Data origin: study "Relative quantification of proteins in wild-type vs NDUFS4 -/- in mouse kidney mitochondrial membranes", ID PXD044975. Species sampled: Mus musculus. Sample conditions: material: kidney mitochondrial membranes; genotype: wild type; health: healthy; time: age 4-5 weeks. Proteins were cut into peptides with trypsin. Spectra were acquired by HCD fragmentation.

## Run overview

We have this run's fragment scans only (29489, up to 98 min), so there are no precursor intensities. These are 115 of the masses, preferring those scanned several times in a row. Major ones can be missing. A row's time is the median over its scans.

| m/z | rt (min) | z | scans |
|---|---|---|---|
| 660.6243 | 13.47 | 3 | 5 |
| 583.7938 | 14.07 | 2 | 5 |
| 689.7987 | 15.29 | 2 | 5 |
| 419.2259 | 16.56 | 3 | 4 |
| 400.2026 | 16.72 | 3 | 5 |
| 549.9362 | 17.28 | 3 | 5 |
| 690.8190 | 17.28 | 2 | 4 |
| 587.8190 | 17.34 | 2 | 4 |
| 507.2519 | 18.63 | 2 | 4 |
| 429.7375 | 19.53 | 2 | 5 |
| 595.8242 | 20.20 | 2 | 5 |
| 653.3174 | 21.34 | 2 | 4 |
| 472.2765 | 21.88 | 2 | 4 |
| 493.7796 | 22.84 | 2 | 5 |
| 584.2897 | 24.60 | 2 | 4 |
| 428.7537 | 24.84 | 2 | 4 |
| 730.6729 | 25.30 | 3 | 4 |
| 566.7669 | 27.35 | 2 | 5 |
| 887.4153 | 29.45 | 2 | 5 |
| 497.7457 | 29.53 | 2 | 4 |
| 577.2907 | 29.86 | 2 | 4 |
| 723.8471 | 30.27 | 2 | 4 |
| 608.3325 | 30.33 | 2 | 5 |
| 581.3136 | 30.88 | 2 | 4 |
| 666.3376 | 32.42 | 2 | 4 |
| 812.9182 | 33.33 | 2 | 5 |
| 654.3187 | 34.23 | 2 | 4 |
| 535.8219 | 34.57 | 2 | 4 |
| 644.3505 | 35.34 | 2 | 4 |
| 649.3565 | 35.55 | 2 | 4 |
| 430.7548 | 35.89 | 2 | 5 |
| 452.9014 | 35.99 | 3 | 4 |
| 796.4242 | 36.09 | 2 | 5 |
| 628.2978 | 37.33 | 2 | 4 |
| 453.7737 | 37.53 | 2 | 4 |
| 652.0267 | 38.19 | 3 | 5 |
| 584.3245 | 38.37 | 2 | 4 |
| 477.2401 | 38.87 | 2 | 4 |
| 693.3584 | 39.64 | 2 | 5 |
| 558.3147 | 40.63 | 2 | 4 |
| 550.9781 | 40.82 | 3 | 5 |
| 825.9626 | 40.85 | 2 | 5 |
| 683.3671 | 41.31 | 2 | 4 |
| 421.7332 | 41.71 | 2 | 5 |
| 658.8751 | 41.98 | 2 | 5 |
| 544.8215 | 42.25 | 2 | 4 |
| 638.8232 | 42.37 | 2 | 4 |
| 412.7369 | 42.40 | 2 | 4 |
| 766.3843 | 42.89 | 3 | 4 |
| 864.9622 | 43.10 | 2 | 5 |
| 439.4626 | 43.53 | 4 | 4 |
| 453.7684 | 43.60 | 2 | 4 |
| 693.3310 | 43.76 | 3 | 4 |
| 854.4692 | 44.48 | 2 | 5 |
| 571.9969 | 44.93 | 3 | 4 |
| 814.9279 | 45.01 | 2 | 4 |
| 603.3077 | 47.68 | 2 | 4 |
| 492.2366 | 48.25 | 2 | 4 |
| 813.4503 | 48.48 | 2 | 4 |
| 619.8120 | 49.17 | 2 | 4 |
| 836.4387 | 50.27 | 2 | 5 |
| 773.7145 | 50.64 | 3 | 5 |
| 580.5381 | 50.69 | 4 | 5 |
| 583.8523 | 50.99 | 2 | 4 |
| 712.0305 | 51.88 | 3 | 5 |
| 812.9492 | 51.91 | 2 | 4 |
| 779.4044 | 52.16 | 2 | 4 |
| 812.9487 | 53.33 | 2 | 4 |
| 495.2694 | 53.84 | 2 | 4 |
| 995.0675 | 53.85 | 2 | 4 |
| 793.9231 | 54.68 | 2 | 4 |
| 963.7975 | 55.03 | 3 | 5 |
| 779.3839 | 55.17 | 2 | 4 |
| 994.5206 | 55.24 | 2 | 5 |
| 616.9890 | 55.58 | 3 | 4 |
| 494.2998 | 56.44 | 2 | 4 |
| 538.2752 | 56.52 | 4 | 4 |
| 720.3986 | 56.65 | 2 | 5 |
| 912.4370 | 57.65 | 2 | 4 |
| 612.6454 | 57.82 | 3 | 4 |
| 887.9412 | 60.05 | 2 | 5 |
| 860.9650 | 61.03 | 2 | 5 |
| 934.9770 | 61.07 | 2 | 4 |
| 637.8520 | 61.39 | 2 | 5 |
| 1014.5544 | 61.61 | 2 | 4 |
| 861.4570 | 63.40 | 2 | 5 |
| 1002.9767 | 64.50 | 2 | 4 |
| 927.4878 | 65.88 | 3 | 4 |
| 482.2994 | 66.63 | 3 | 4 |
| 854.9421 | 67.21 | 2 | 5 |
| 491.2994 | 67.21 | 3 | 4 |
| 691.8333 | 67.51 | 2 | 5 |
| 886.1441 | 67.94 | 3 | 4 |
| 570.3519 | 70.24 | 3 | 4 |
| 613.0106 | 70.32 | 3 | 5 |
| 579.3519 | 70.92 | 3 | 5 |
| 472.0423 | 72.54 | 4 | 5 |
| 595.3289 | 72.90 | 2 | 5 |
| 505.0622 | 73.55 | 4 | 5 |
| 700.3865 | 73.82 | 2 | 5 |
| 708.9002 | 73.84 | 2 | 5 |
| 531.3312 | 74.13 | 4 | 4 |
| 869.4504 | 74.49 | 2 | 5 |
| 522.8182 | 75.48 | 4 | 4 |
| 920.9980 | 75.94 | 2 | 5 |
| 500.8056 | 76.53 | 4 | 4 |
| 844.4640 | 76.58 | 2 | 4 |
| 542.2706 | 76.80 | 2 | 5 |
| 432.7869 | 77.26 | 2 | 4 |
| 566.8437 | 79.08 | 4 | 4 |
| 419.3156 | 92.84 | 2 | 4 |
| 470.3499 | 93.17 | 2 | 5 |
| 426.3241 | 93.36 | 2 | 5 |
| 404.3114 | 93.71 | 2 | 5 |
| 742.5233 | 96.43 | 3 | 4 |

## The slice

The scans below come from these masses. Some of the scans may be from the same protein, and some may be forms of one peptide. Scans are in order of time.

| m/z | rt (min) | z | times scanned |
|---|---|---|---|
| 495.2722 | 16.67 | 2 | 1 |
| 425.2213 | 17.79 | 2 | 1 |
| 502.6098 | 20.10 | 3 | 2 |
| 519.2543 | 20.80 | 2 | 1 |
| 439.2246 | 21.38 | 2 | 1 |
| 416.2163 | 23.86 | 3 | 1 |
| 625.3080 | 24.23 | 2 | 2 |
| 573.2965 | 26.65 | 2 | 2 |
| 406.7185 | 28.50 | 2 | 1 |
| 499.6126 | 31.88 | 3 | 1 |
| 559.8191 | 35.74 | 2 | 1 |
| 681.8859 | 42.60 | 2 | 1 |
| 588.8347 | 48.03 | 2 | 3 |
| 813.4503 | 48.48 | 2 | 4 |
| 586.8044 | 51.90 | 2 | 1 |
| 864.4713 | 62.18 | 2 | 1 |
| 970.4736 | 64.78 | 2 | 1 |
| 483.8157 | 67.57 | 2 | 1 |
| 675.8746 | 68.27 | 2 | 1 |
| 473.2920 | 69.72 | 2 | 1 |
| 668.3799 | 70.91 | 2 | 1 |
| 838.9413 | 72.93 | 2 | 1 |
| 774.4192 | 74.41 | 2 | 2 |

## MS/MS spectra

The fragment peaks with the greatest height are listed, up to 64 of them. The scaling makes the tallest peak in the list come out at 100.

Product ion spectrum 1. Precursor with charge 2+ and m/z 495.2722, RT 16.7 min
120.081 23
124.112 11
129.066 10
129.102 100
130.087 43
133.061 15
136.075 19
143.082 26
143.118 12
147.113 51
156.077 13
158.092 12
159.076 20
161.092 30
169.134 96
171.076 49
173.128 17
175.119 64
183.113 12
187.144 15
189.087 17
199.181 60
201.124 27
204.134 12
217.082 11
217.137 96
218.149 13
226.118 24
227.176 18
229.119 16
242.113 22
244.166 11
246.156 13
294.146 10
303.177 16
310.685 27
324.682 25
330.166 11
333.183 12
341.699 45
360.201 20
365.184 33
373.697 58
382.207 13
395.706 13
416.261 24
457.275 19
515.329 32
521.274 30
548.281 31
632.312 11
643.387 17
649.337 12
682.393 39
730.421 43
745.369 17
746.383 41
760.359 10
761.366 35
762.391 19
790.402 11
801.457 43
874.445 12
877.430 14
Fragment annotation:
y1-NH3: 158.09
a2: 161.09
b2-H2O: 171.08
y1: 175.12
b2: 189.09
b3-H2O: 242.11
y2: 303.18
y3: 416.26
y4: 515.33
y5: 643.39
y6: 730.42
y7: 801.46
Putative IDs: {"STASQVLQR": "firm, 99%"}

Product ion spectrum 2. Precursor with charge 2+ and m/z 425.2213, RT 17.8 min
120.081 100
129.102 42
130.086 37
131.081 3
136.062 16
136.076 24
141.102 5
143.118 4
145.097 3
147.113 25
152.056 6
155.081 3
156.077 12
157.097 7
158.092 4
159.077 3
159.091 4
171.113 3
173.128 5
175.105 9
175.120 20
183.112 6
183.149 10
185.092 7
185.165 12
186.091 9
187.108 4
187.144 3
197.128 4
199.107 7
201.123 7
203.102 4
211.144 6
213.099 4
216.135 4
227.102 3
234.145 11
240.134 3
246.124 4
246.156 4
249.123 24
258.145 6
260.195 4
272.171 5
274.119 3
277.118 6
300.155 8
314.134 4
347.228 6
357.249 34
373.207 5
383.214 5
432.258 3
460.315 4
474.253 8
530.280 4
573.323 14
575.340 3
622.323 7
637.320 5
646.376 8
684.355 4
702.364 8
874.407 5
Fragment annotation:
imm. F: 120.08
y1-H2O: 129.10
y1-NH3: 130.09
y1: 147.11
int PL-CO: 183.15
int EP-CO: 199.11
int PL: 211.14
int EP: 227.10
a2: 249.12
y2: 260.20
b2: 277.12
int SEP: 314.13
y3: 357.25
y5: 573.32
y6-H2O: 684.36
y6: 702.36
Putative IDs: {"FESEPLK": "good, 95%"}

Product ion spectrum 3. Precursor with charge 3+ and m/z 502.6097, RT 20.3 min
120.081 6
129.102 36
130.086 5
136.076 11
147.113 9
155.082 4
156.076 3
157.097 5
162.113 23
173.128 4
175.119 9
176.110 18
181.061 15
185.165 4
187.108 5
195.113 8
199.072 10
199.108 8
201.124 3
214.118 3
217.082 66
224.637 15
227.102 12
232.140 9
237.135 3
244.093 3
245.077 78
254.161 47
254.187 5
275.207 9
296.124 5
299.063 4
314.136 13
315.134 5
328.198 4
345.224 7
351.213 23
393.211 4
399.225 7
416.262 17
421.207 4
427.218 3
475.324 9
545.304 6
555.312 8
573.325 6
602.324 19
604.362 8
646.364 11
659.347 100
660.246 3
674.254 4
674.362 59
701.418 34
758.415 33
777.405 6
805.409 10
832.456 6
Fragment annotation:
y1-H2O: 129.10
y1-NH3: 130.09
y1: 147.11
b3^2: 176.11
b4^2: 224.64
b2-NH3: 237.14
b2: 254.16
y2: 275.21
int PES-H2O: 296.12
int PES: 314.14
b3: 351.21
int PPPE: 421.21
int PESL: 427.22
y4: 475.32
int PESLK: 555.31
y5: 604.36
a6: 646.36
b6: 674.36
y6: 701.42
a7: 777.41
b7: 805.41
y7: 832.46
Putative IDs: {"RPPPPEMPESLKK": "firm, 99%"}

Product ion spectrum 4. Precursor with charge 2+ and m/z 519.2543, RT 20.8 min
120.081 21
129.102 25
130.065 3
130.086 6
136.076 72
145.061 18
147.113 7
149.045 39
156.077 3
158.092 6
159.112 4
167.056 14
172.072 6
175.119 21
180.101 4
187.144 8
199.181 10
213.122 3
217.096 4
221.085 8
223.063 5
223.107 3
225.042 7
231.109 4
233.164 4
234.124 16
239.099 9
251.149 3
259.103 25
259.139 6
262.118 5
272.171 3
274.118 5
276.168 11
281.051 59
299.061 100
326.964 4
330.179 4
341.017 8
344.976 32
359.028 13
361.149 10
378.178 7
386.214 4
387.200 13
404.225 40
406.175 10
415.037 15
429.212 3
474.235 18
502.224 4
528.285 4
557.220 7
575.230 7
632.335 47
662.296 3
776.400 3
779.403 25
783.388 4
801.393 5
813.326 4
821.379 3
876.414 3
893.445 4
Fragment annotation:
imm. F: 120.08
b2: 145.06
y1-NH3: 158.09
y1: 175.12
a3: 231.11
b3: 259.10
y2-NH3: 259.14
y2: 276.17
a4: 378.18
y3-H2O: 386.21
y3-NH3: 387.20
y3: 404.23
b4: 406.18
b5-NH3: 502.22
y5: 632.34
y6: 779.40
y7-NH3: 876.41
y7: 893.45
Putative IDs: {"SGNFIDQTR": "firm, 99%"}

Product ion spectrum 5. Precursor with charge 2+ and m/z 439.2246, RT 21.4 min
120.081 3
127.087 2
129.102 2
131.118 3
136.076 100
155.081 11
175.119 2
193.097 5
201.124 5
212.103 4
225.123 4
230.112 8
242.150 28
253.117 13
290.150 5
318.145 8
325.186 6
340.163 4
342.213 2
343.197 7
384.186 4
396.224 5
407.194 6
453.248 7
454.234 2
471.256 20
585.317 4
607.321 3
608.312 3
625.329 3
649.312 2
Fragment annotation:
int PG-CO: 127.09
imm. Y: 136.08
int PG: 155.08
int QT-H2O: 212.10
b2-NH3: 225.12
int QT: 230.11
b2: 242.15
y2: 253.12
int PGY: 318.15
b3-H2O: 325.19
b3: 343.20
int TQPG: 384.19
y4: 407.19
b4-H2O: 453.25
b4: 471.26
b6-H2O: 607.32
b6: 625.33
Putative IDs: {"IQTQPGYA": "good, 90%"}

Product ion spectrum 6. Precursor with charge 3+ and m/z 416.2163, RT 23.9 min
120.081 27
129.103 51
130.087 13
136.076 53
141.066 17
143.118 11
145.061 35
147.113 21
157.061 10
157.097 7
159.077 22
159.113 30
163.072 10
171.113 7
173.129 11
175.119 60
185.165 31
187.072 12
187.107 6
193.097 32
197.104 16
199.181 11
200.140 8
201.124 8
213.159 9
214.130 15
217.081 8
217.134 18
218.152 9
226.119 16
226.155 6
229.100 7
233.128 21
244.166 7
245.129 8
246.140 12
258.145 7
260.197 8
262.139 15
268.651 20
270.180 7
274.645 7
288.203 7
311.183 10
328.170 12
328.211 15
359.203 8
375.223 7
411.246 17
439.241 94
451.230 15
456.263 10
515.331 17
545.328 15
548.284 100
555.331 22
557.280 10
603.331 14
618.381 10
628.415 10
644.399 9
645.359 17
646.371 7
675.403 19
Fragment annotation:
imm. F: 120.08
imm. Y: 136.08
y1: 175.12
b2-NH3: 197.10
b2: 214.13
y3^2: 226.12
b5^2: 268.65
y4^2: 274.65
b3: 311.18
a4: 411.25
b4: 439.24
y3: 451.23
y4: 548.28
Putative IDs: {"GRPQPYPFER": "firm, 99%"}

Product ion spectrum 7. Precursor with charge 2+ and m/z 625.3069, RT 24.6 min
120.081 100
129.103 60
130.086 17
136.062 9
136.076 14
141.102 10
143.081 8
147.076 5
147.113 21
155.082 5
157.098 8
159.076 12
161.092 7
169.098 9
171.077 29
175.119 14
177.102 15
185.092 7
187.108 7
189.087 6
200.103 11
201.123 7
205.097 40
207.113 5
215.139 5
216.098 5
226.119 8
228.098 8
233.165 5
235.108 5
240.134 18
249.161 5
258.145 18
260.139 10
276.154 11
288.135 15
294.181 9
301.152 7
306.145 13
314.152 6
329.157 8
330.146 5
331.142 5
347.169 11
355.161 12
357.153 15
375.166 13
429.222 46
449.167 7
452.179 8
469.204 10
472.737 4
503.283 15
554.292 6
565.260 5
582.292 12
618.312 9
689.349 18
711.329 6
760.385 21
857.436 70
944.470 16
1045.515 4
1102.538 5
Fragment annotation:
imm. F: 120.08
y1-H2O: 129.10
y1-NH3: 130.09
int PA-CO: 141.10
int AA: 143.08
y1: 147.11
int SP-CO: 157.10
int GT: 159.08
int TS-CO: 161.09
int PA: 169.10
int TS-H2O: 171.08
a2: 177.10
int SP: 185.09
int TS: 189.09
b2: 205.10
int PAA: 240.13
y2-H2O: 258.15
y2: 276.15
b3-H2O: 288.14
b3: 306.15
int PAAD: 355.16
b4-H2O: 375.17
y8^2: 429.22
int PAADN: 469.20
y9^2: 472.74
y4: 503.28
int PAADNI: 582.29
y5: 618.31
y6: 689.35
y7: 760.39
y8: 857.44
y9: 944.47
y10: 1045.52
y11: 1102.54
Putative IDs: {"FGTSPAADNIEK": "firm, 99%"}

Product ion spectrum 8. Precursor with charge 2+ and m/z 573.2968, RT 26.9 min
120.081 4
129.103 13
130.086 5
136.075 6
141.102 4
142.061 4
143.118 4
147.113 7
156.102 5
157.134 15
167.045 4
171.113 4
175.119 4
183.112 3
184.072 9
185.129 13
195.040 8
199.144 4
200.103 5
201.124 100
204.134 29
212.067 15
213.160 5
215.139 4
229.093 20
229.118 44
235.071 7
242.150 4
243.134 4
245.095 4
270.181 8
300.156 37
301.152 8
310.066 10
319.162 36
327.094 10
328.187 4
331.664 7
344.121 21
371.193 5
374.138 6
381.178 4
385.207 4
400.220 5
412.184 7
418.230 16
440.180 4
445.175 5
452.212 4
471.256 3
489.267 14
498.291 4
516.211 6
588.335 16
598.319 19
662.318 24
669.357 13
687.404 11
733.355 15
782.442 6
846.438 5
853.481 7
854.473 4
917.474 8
Fragment annotation:
y1-H2O: 129.10
y1-NH3: 130.09
y1: 147.11
a2: 201.12
b2: 229.12
b3: 300.16
y6^2: 331.66
int PM(ox)E: 374.14
y4-H2O: 400.22
y4: 418.23
int APM(ox)E: 445.18
int PM(ox)EAA: 516.21
y6-CH4SO: 598.32
y6: 662.32
y7-CH4SO: 669.36
y7: 733.36
y8-CH4SO: 782.44
y8: 846.44
y9-CH4SO: 853.48
y9: 917.47
Putative IDs: {"DIALAPM(ox)EAAK": "firm, 99%"}

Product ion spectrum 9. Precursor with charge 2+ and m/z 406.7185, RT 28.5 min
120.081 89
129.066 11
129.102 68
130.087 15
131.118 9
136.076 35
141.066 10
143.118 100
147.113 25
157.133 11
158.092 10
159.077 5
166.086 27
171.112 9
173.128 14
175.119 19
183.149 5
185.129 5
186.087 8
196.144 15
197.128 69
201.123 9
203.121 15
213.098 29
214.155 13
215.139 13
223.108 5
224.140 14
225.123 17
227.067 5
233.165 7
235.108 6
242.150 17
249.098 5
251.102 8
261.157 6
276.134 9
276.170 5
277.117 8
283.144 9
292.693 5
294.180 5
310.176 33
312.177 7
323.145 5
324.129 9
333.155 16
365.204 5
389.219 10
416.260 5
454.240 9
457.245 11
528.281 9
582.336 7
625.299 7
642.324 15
Fragment annotation:
imm. F: 120.08
y1-H2O: 129.10
y1-NH3: 130.09
imm. Y: 136.08
a2: 143.12
y1: 147.11
b2: 171.11
y2: 310.18
int NAF: 333.16
y3: 457.25
y4: 528.28
y5-NH3: 625.30
y5: 642.32
Putative IDs: {"GLNAFYK": "firm, 98%"}

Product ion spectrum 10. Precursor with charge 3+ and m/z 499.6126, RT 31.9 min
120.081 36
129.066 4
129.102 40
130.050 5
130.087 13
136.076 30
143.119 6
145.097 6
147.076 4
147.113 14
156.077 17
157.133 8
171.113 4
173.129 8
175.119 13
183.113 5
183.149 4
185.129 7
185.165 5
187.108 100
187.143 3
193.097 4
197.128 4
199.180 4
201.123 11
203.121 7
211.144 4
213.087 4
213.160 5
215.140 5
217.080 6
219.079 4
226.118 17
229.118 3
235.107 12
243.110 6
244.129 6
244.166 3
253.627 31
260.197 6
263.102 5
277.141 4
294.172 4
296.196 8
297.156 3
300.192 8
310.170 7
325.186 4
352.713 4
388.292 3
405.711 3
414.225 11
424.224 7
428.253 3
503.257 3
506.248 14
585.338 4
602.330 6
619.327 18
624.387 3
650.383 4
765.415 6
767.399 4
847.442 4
Fragment annotation:
imm. F: 120.08
y1-H2O: 129.10
y1-NH3: 130.09
y1: 147.11
b3-H2O^2: 187.11
int DL-CO: 201.12
int PD: 213.09
int DL: 229.12
int DF-CO: 235.11
int DK: 244.13
b4^2: 253.63
y2: 260.20
int DF: 263.10
b2-NH3: 277.14
b5^2: 310.17
y3: 388.29
b7^2: 424.22
b4: 506.25
y10^2: 602.33
b5: 619.33
y5: 650.38
y6: 765.42
b7: 847.44
Putative IDs: {"HRPDLIDFDKLK": "firm, 99%"}

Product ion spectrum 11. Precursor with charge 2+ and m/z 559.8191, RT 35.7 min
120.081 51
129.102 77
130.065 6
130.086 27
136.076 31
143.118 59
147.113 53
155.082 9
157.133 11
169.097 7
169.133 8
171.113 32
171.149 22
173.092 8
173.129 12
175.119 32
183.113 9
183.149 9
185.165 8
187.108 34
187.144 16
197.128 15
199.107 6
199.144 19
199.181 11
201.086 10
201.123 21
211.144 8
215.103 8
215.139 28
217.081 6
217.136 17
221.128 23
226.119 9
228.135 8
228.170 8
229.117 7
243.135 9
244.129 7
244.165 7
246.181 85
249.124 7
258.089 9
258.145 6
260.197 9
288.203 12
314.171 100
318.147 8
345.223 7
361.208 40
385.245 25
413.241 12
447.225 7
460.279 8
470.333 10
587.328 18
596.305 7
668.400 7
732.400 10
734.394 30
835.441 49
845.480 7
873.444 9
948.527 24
Fragment annotation:
imm. F: 120.08
a2: 143.12
b2: 171.11
y1: 175.12
y2: 288.20
y3: 345.22
b4: 385.25
y5: 587.33
y6: 734.39
y7: 835.44
y8: 948.53
Putative IDs: {"AVITFNQGLR": "firm, 99%"}

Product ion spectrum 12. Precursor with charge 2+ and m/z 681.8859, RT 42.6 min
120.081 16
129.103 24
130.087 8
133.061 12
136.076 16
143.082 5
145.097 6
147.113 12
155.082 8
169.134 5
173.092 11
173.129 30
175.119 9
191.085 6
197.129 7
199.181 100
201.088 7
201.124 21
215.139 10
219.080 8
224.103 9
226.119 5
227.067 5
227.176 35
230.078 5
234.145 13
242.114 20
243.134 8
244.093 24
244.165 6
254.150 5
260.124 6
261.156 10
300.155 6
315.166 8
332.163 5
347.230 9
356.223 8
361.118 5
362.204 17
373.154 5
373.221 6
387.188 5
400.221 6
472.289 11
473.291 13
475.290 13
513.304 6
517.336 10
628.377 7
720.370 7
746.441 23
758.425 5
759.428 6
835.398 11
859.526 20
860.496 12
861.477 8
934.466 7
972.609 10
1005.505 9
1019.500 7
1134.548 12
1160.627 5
Fragment annotation:
y1-H2O: 129.10
y1-NH3: 130.09
a2: 145.10
y1: 147.11
b2-H2O: 155.08
b2: 173.09
y2: 234.15
b3-H2O: 242.11
b3: 260.12
int SML: 332.16
y3: 347.23
b4-H2O: 373.15
int ITQG: 400.22
y5: 517.34
y7: 746.44
y8: 859.53
y9: 972.61
Putative IDs: {"ATSMLITQGLISK": "firm, 99%"}

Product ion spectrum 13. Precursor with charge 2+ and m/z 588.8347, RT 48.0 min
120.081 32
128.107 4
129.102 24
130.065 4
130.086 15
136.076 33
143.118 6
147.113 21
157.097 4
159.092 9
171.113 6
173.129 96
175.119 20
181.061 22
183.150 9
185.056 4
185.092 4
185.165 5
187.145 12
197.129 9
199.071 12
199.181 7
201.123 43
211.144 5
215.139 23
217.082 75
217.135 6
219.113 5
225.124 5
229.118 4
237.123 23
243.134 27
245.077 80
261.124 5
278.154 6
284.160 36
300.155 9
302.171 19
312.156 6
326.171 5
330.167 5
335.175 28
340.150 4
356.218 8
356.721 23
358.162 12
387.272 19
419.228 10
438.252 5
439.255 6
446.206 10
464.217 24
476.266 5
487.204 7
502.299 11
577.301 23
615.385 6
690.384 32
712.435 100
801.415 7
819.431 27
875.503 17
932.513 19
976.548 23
Fragment annotation:
imm. Y: 136.08
a2: 173.13
y1: 175.12
b2: 201.12
b3-H2O: 284.16
b3: 302.17
int PLD: 326.17
y6^2: 356.72
y3: 387.27
y7^2: 438.25
int PLDL: 439.26
y4: 502.30
y5: 615.39
y6: 712.44
y7: 875.50
y8: 976.55
Putative IDs: {"SLTYPLDLVR": "firm, 99%"}

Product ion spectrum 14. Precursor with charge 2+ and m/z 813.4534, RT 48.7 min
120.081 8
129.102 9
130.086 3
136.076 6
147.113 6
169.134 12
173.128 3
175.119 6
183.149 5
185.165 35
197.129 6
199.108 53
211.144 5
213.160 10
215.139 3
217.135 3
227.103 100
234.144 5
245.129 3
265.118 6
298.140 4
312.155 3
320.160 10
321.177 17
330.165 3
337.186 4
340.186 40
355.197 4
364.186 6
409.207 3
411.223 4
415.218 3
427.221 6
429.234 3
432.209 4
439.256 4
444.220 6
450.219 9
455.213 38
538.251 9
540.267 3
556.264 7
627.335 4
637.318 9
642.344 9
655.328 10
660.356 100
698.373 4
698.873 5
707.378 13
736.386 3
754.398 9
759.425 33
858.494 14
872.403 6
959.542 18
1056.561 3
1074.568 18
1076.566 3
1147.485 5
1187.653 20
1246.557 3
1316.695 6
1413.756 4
Fragment annotation:
y1-H2O: 129.10
y1-NH3: 130.09
y1: 147.11
int VP-CO: 169.13
int PL-CO: 183.15
a2: 185.17
int VP: 197.13
int PE-CO: 199.11
int PL: 211.14
b2: 213.16
int PE: 227.10
y2: 234.14
int LDT-H2O: 312.16
y3: 321.18
int LDT: 330.17
int PEL: 340.19
int DTVV: 415.22
int PLES: 427.22
int LDTV: 429.23
y4-H2O: 432.21
b4: 439.26
y4: 450.22
int PELD: 455.21
int PELDT: 556.26
y6-H2O: 642.34
int PELDTV: 655.33
y6: 660.36
y13-H2O^2: 698.37
y13-H2O^2 M+1: 698.87
y13^2: 707.38
y7: 759.43
y8: 858.49
y9: 959.54
y10-H2O: 1056.56
y10: 1074.57
y11: 1187.65
y12: 1316.70
y13: 1413.76
Putative IDs: {"LVPELDTVVPLESSK": "firm, 99%"}

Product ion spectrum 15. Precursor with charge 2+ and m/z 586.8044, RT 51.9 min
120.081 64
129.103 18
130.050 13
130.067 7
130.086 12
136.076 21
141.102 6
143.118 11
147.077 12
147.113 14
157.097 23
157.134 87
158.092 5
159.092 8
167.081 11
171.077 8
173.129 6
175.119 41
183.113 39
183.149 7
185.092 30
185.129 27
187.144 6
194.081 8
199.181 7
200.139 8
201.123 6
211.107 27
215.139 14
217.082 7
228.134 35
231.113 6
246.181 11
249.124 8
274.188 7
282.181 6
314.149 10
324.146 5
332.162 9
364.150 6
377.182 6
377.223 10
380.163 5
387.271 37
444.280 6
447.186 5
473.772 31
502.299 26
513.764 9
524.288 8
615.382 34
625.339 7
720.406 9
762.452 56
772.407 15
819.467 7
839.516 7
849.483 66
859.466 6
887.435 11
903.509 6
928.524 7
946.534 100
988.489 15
Fragment annotation:
imm. F: 120.08
y1-H2O: 129.10
y1-NH3: 130.09
y1: 147.11
a2: 157.13
b2: 185.13
y2: 246.18
int TDF: 364.15
y3: 377.22
int TFM: 380.16
y4: 524.29
y5: 625.34
y6: 772.41
y7: 887.44
y8: 988.49
Putative IDs: {"ALTDFTFMVK": "firm, 99%"}

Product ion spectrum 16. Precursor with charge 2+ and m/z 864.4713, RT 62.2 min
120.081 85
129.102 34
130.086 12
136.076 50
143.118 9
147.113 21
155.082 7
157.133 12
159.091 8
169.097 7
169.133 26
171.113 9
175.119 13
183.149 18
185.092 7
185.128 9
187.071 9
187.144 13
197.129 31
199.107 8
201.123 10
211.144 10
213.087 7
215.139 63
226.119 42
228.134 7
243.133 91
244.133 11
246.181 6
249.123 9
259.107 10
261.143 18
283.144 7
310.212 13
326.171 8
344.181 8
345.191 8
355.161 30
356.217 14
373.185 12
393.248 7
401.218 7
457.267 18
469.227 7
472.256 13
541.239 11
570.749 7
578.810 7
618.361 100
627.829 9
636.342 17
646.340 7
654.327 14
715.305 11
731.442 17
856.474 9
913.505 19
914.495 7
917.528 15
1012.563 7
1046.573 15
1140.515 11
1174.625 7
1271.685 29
Fragment annotation:
imm. F: 120.08
y1-H2O: 129.10
y1-NH3: 130.09
y1: 147.11
int PG: 155.08
imm. W: 159.09
int TP-CO: 171.11
int LP-CO: 183.15
int TP: 199.11
int LP: 211.14
a2: 215.14
int PQ: 226.12
b2: 243.13
y2: 246.18
int ELT-H2O: 326.17
int ELT: 344.18
int PQE: 355.16
b3: 356.22
int PGAF: 373.19
y3: 393.25
b4: 457.27
int PGAFV: 472.26
int PQEW: 541.24
y10-H2O^2: 578.81
y6: 618.36
y11-NH3^2: 627.83
y11^2: 636.34
int PQEWL: 654.33
y7: 731.44
y8: 917.53
y9: 1046.57
y10: 1174.63
y11: 1271.69
Putative IDs: {"LELTPQEWLPGAFVK": "firm, 99%"}

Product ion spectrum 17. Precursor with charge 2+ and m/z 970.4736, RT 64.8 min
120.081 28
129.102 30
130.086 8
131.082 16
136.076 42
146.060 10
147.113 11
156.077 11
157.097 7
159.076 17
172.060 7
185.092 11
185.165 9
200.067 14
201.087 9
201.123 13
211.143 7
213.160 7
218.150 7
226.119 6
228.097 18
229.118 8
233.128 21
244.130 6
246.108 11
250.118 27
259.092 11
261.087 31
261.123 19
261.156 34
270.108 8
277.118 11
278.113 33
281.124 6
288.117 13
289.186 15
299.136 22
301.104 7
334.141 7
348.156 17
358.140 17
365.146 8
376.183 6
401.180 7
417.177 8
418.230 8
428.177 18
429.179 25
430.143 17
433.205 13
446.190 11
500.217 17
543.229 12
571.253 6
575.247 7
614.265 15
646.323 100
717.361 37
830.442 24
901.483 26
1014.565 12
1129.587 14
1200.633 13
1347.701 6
Fragment annotation:
imm. F: 120.08
y1-H2O: 129.10
y1-NH3: 130.09
a2: 131.08
y1: 147.11
b2: 159.08
int AE: 201.09
y2-NH3: 201.12
y2: 218.15
b3-H2O: 228.10
int DI: 229.12
b3: 246.11
int SAE-H2O: 270.11
int EF: 277.12
int SAE: 288.12
y3: 289.19
b4-H2O: 299.14
int FAD: 334.14
int AEF: 348.16
int PME: 358.14
y4: 418.23
b5-H2O: 428.18
int APME: 429.18
b5: 446.19
int PMEAA: 500.22
b6-H2O: 575.25
y6: 646.32
y7: 717.36
y8: 830.44
y9: 901.48
y10: 1014.57
y11: 1129.59
y12: 1200.63
y13: 1347.70
Putative IDs: {"SASAEFFADIALAPMEAAK": "firm, 99%"}

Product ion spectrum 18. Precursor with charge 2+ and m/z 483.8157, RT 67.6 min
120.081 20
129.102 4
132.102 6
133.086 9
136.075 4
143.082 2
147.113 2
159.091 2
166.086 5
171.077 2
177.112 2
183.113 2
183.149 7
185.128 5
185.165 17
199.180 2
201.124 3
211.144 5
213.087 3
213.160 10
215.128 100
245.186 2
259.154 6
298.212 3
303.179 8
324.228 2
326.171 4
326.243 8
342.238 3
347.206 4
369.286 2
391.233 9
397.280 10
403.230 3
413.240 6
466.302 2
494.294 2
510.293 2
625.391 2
Fragment annotation:
y1: 132.10
a2: 185.17
b2: 213.16
y2: 245.19
int LAI: 298.21
y3-H2O: 324.23
int IDP: 326.17
b3: 326.24
y3: 342.24
a4: 369.29
b4: 397.28
int LAID: 413.24
b6: 625.39
Putative IDs: {"LVLAIDPLL": "firm, 99%"}

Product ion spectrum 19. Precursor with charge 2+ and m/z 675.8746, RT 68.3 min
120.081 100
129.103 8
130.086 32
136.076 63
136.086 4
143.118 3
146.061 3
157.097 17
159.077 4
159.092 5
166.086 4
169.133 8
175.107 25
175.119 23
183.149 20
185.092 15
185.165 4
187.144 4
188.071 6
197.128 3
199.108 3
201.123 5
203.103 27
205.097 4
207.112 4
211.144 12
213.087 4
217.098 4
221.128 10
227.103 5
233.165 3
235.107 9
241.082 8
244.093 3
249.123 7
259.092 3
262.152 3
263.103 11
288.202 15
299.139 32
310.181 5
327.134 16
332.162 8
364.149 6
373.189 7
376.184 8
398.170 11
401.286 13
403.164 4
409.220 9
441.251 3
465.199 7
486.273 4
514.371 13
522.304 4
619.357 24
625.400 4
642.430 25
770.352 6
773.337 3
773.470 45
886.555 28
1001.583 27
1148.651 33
Fragment annotation:
imm. F: 120.08
a2: 175.11
y1: 175.12
b2-H2O: 185.09
b2: 203.10
int TF-CO: 221.13
int FD-CO: 235.11
int TF: 249.12
int FD: 263.10
y2: 288.20
b3-H2O: 332.16
int TFD: 364.15
int LMQ: 373.19
int FDL: 376.18
y3: 401.29
b4: 465.20
int LMQI: 486.27
y4: 514.37
y5-NH3: 625.40
y5: 642.43
y6: 773.47
y7: 886.56
y8: 1001.58
y9: 1148.65
Putative IDs: {"TTFDLMQILLR": "firm, 99%"}

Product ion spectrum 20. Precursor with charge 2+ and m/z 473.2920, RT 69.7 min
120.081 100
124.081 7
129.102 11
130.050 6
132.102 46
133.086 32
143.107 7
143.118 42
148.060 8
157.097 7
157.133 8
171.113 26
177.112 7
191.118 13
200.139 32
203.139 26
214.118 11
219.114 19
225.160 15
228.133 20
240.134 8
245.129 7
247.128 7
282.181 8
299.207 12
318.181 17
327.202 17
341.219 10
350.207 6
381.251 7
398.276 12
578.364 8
Fragment annotation:
imm. F: 120.08
int VG-CO: 129.10
y1: 132.10
a2: 143.12
int VG: 157.10
b2: 171.11
int FA-CO: 191.12
y2: 203.14
int GVG: 214.12
int FA: 219.11
a4: 299.21
int GLF: 318.18
b4: 327.20
y3: 350.21
b7-H2O: 578.36
Putative IDs: {"GLVGVGLFAL": "firm, 99%"}

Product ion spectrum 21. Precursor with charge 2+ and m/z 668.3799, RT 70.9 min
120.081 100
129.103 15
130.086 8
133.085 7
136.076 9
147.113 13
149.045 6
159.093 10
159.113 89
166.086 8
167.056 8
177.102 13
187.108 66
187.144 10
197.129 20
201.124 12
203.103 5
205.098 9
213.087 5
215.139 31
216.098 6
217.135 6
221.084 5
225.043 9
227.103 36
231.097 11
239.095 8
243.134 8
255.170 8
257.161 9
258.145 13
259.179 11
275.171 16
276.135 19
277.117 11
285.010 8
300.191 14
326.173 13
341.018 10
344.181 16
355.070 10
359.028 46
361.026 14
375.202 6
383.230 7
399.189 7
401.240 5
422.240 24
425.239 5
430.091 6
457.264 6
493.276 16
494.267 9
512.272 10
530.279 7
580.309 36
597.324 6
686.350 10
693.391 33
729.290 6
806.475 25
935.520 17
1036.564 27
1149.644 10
Fragment annotation:
imm. F: 120.08
y1-H2O: 129.10
y1-NH3: 130.09
y1: 147.11
a2: 159.11
b2: 187.11
int IT-CO: 187.14
int IT-H2O: 197.13
int LS: 201.12
int TE-CO: 203.10
int TE-H2O: 213.09
int IT: 215.14
int TE: 231.10
int EI: 243.13
y2-H2O: 257.16
y2-NH3: 258.15
y2: 275.17
int FQ: 276.14
b3: 300.19
int ITE-H2O: 326.17
int ITE: 344.18
b4-H2O: 383.23
b4: 401.24
y3: 422.24
int ITEI: 457.26
y4: 493.28
b5-H2O: 512.27
b5: 530.28
y5: 580.31
y6: 693.39
y7: 806.48
y8: 935.52
y9: 1036.56
y10: 1149.64
Putative IDs: {"SVITEILSAFQK": "firm, 99%"}

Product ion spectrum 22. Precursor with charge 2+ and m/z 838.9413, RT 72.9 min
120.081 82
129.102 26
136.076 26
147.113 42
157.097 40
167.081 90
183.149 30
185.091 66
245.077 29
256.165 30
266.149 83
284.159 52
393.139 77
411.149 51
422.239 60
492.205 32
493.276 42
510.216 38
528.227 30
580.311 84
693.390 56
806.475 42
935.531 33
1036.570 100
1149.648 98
Relative to scan 21, this peptide measures about 341.12 Da heavier. Shared peaks include scan 21's y1, y3, y4, y5, y6, y7, y9 and y10. Shifted by that mass: scan 21's b2 to 528.23 (b5 here).
Fragment annotation:
imm. F: 120.08
y1-H2O: 129.10
y1: 147.11
int PS-CO: 157.10
int PS-H2O: 167.08
int PS: 185.09
b2: 245.08
int PSV-H2O: 266.15
int PSV: 284.16
b4-H2O: 411.15
y3: 422.24
y4: 493.28
b5-H2O: 510.22
b5: 528.23
y5: 580.31
y6: 693.39
y7: 806.48
y9: 1036.57
y10: 1149.65
Putative IDs: {"EDPSVITEILSAFQK": "firm, 99%"}

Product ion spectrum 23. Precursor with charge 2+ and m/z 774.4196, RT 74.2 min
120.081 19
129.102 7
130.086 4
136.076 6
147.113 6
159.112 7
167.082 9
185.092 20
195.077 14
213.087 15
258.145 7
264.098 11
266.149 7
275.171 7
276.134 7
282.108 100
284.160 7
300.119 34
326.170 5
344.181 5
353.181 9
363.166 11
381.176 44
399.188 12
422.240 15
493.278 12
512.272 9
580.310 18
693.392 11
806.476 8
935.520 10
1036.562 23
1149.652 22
Compared with scan 22, the neutral mass is about 129.04 Da lighter. Shared peaks include that scan's y1, y3, y4, y5, y6, y7, y9 and y10. Shifted by that mass: scan 22's b5 to 399.19 (b4 here).
Fragment annotation:
imm. F: 120.08
y1-H2O: 129.10
y1-NH3: 130.09
y1: 147.11
a2: 185.09
b2-H2O: 195.08
b2: 213.09
y2-NH3: 258.15
int PSV-H2O: 266.15
y2: 275.17
int FQ: 276.13
b3-H2O: 282.11
int PSV: 284.16
b3: 300.12
int ITE-H2O: 326.17
int ITE: 344.18
b4-H2O: 381.18
b4: 399.19
y3: 422.24
y4: 493.28
b5: 512.27
y5: 580.31
y6: 693.39
y7: 806.48
y8: 935.52
y9: 1036.56
y10: 1149.65
Putative IDs: {"DPSVITEILSAFQK": "firm, 99%"}

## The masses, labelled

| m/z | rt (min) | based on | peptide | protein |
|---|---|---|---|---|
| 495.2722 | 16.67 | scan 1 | STASQVLQR | Slc25a3 |
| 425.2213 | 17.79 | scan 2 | FESEPLK | Pyroxd2 |
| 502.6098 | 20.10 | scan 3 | RPPPPEMPESLKK | Slc25a3 |
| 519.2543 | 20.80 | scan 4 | SGNFIDQTR | Umod |
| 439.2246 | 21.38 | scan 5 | IQTQPGYA | Slc25a3 |
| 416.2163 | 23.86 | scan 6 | GRPQPYPFER | Slc25a42 |
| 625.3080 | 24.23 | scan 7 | FGTSPAADNIEK | Ociad1 |
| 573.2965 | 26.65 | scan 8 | DIALAPM(ox)EAAK | Slc25a3 |
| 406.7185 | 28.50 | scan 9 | GLNAFYK | Slc25a3 |
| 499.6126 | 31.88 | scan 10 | HRPDLIDFDKLK | Sptbn1 (or a close relative) |
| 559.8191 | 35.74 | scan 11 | AVITFNQGLR | Acss1 |
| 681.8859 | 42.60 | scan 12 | ATSMLITQGLISK | Ociad1 |
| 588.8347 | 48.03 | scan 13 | SLTYPLDLVR | Slc25a42 |
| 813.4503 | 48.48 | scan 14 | LVPELDTVVPLESSK | Pccb |
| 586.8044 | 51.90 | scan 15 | ALTDFTFMVK | Pccb |
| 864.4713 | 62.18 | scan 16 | LELTPQEWLPGAFVK | Pyroxd2 |
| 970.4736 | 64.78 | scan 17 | SASAEFFADIALAPMEAAK | Slc25a3 |
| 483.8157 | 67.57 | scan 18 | LVLAIDPLL | Pyroxd2 |
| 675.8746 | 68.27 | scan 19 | TTFDLMQILLR | Slc25a42 |
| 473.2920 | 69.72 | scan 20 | GLVGVGLFAL | Mmgt1 |
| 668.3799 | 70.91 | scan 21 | SVITEILSAFQK | Acss1 |
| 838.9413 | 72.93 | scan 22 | EDPSVITEILSAFQK | Acss1 |
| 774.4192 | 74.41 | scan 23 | DPSVITEILSAFQK | Acss1 |

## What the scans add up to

- Scans 1, 3, 5, 8, 9 and 17: 6 peptides of Solute carrier family 25 member 3 (Slc25a3, Q8VEM8). These scans cover residues 164-182, 185-192, 207-213, 292-300 and 339-351 of its 357 residues.
- Scans 2, 16 and 18: 3 peptides of Pyridine nucleotide-disulfide oxidoreductase domain-containing protein 2 (Pyroxd2, Q3U4I7). These scans cover residues 169-177, 235-241 and 349-363 of its 581 residues.
- Scans 6, 13 and 19: 3 peptides of Mitochondrial coenzyme A transporter SLC25A42 (Slc25a42, Q8R0Y8). These scans cover residues 147-156, 220-229 and 304-314 of its 318 residues.
- Scans 7 and 12: 2 peptides of OCIA domain-containing protein 1 (Ociad1, Q9CRD0). These scans cover residues 52-64 and 144-155 of its 247 residues.
- Scans 11, 21, 22 and 23: 4 peptides of Acetyl-coenzyme A synthetase 2-like, mitochondrial (Acss1, Q99NB1). These scans cover residues 208-217 and 659-673 of its 682 residues.
- Scans 14 and 15: 2 peptides of Propionyl-CoA carboxylase beta chain, mitochondrial (Pccb, Q99MN9). These scans cover residues 211-220 and 300-314 of its 541 residues.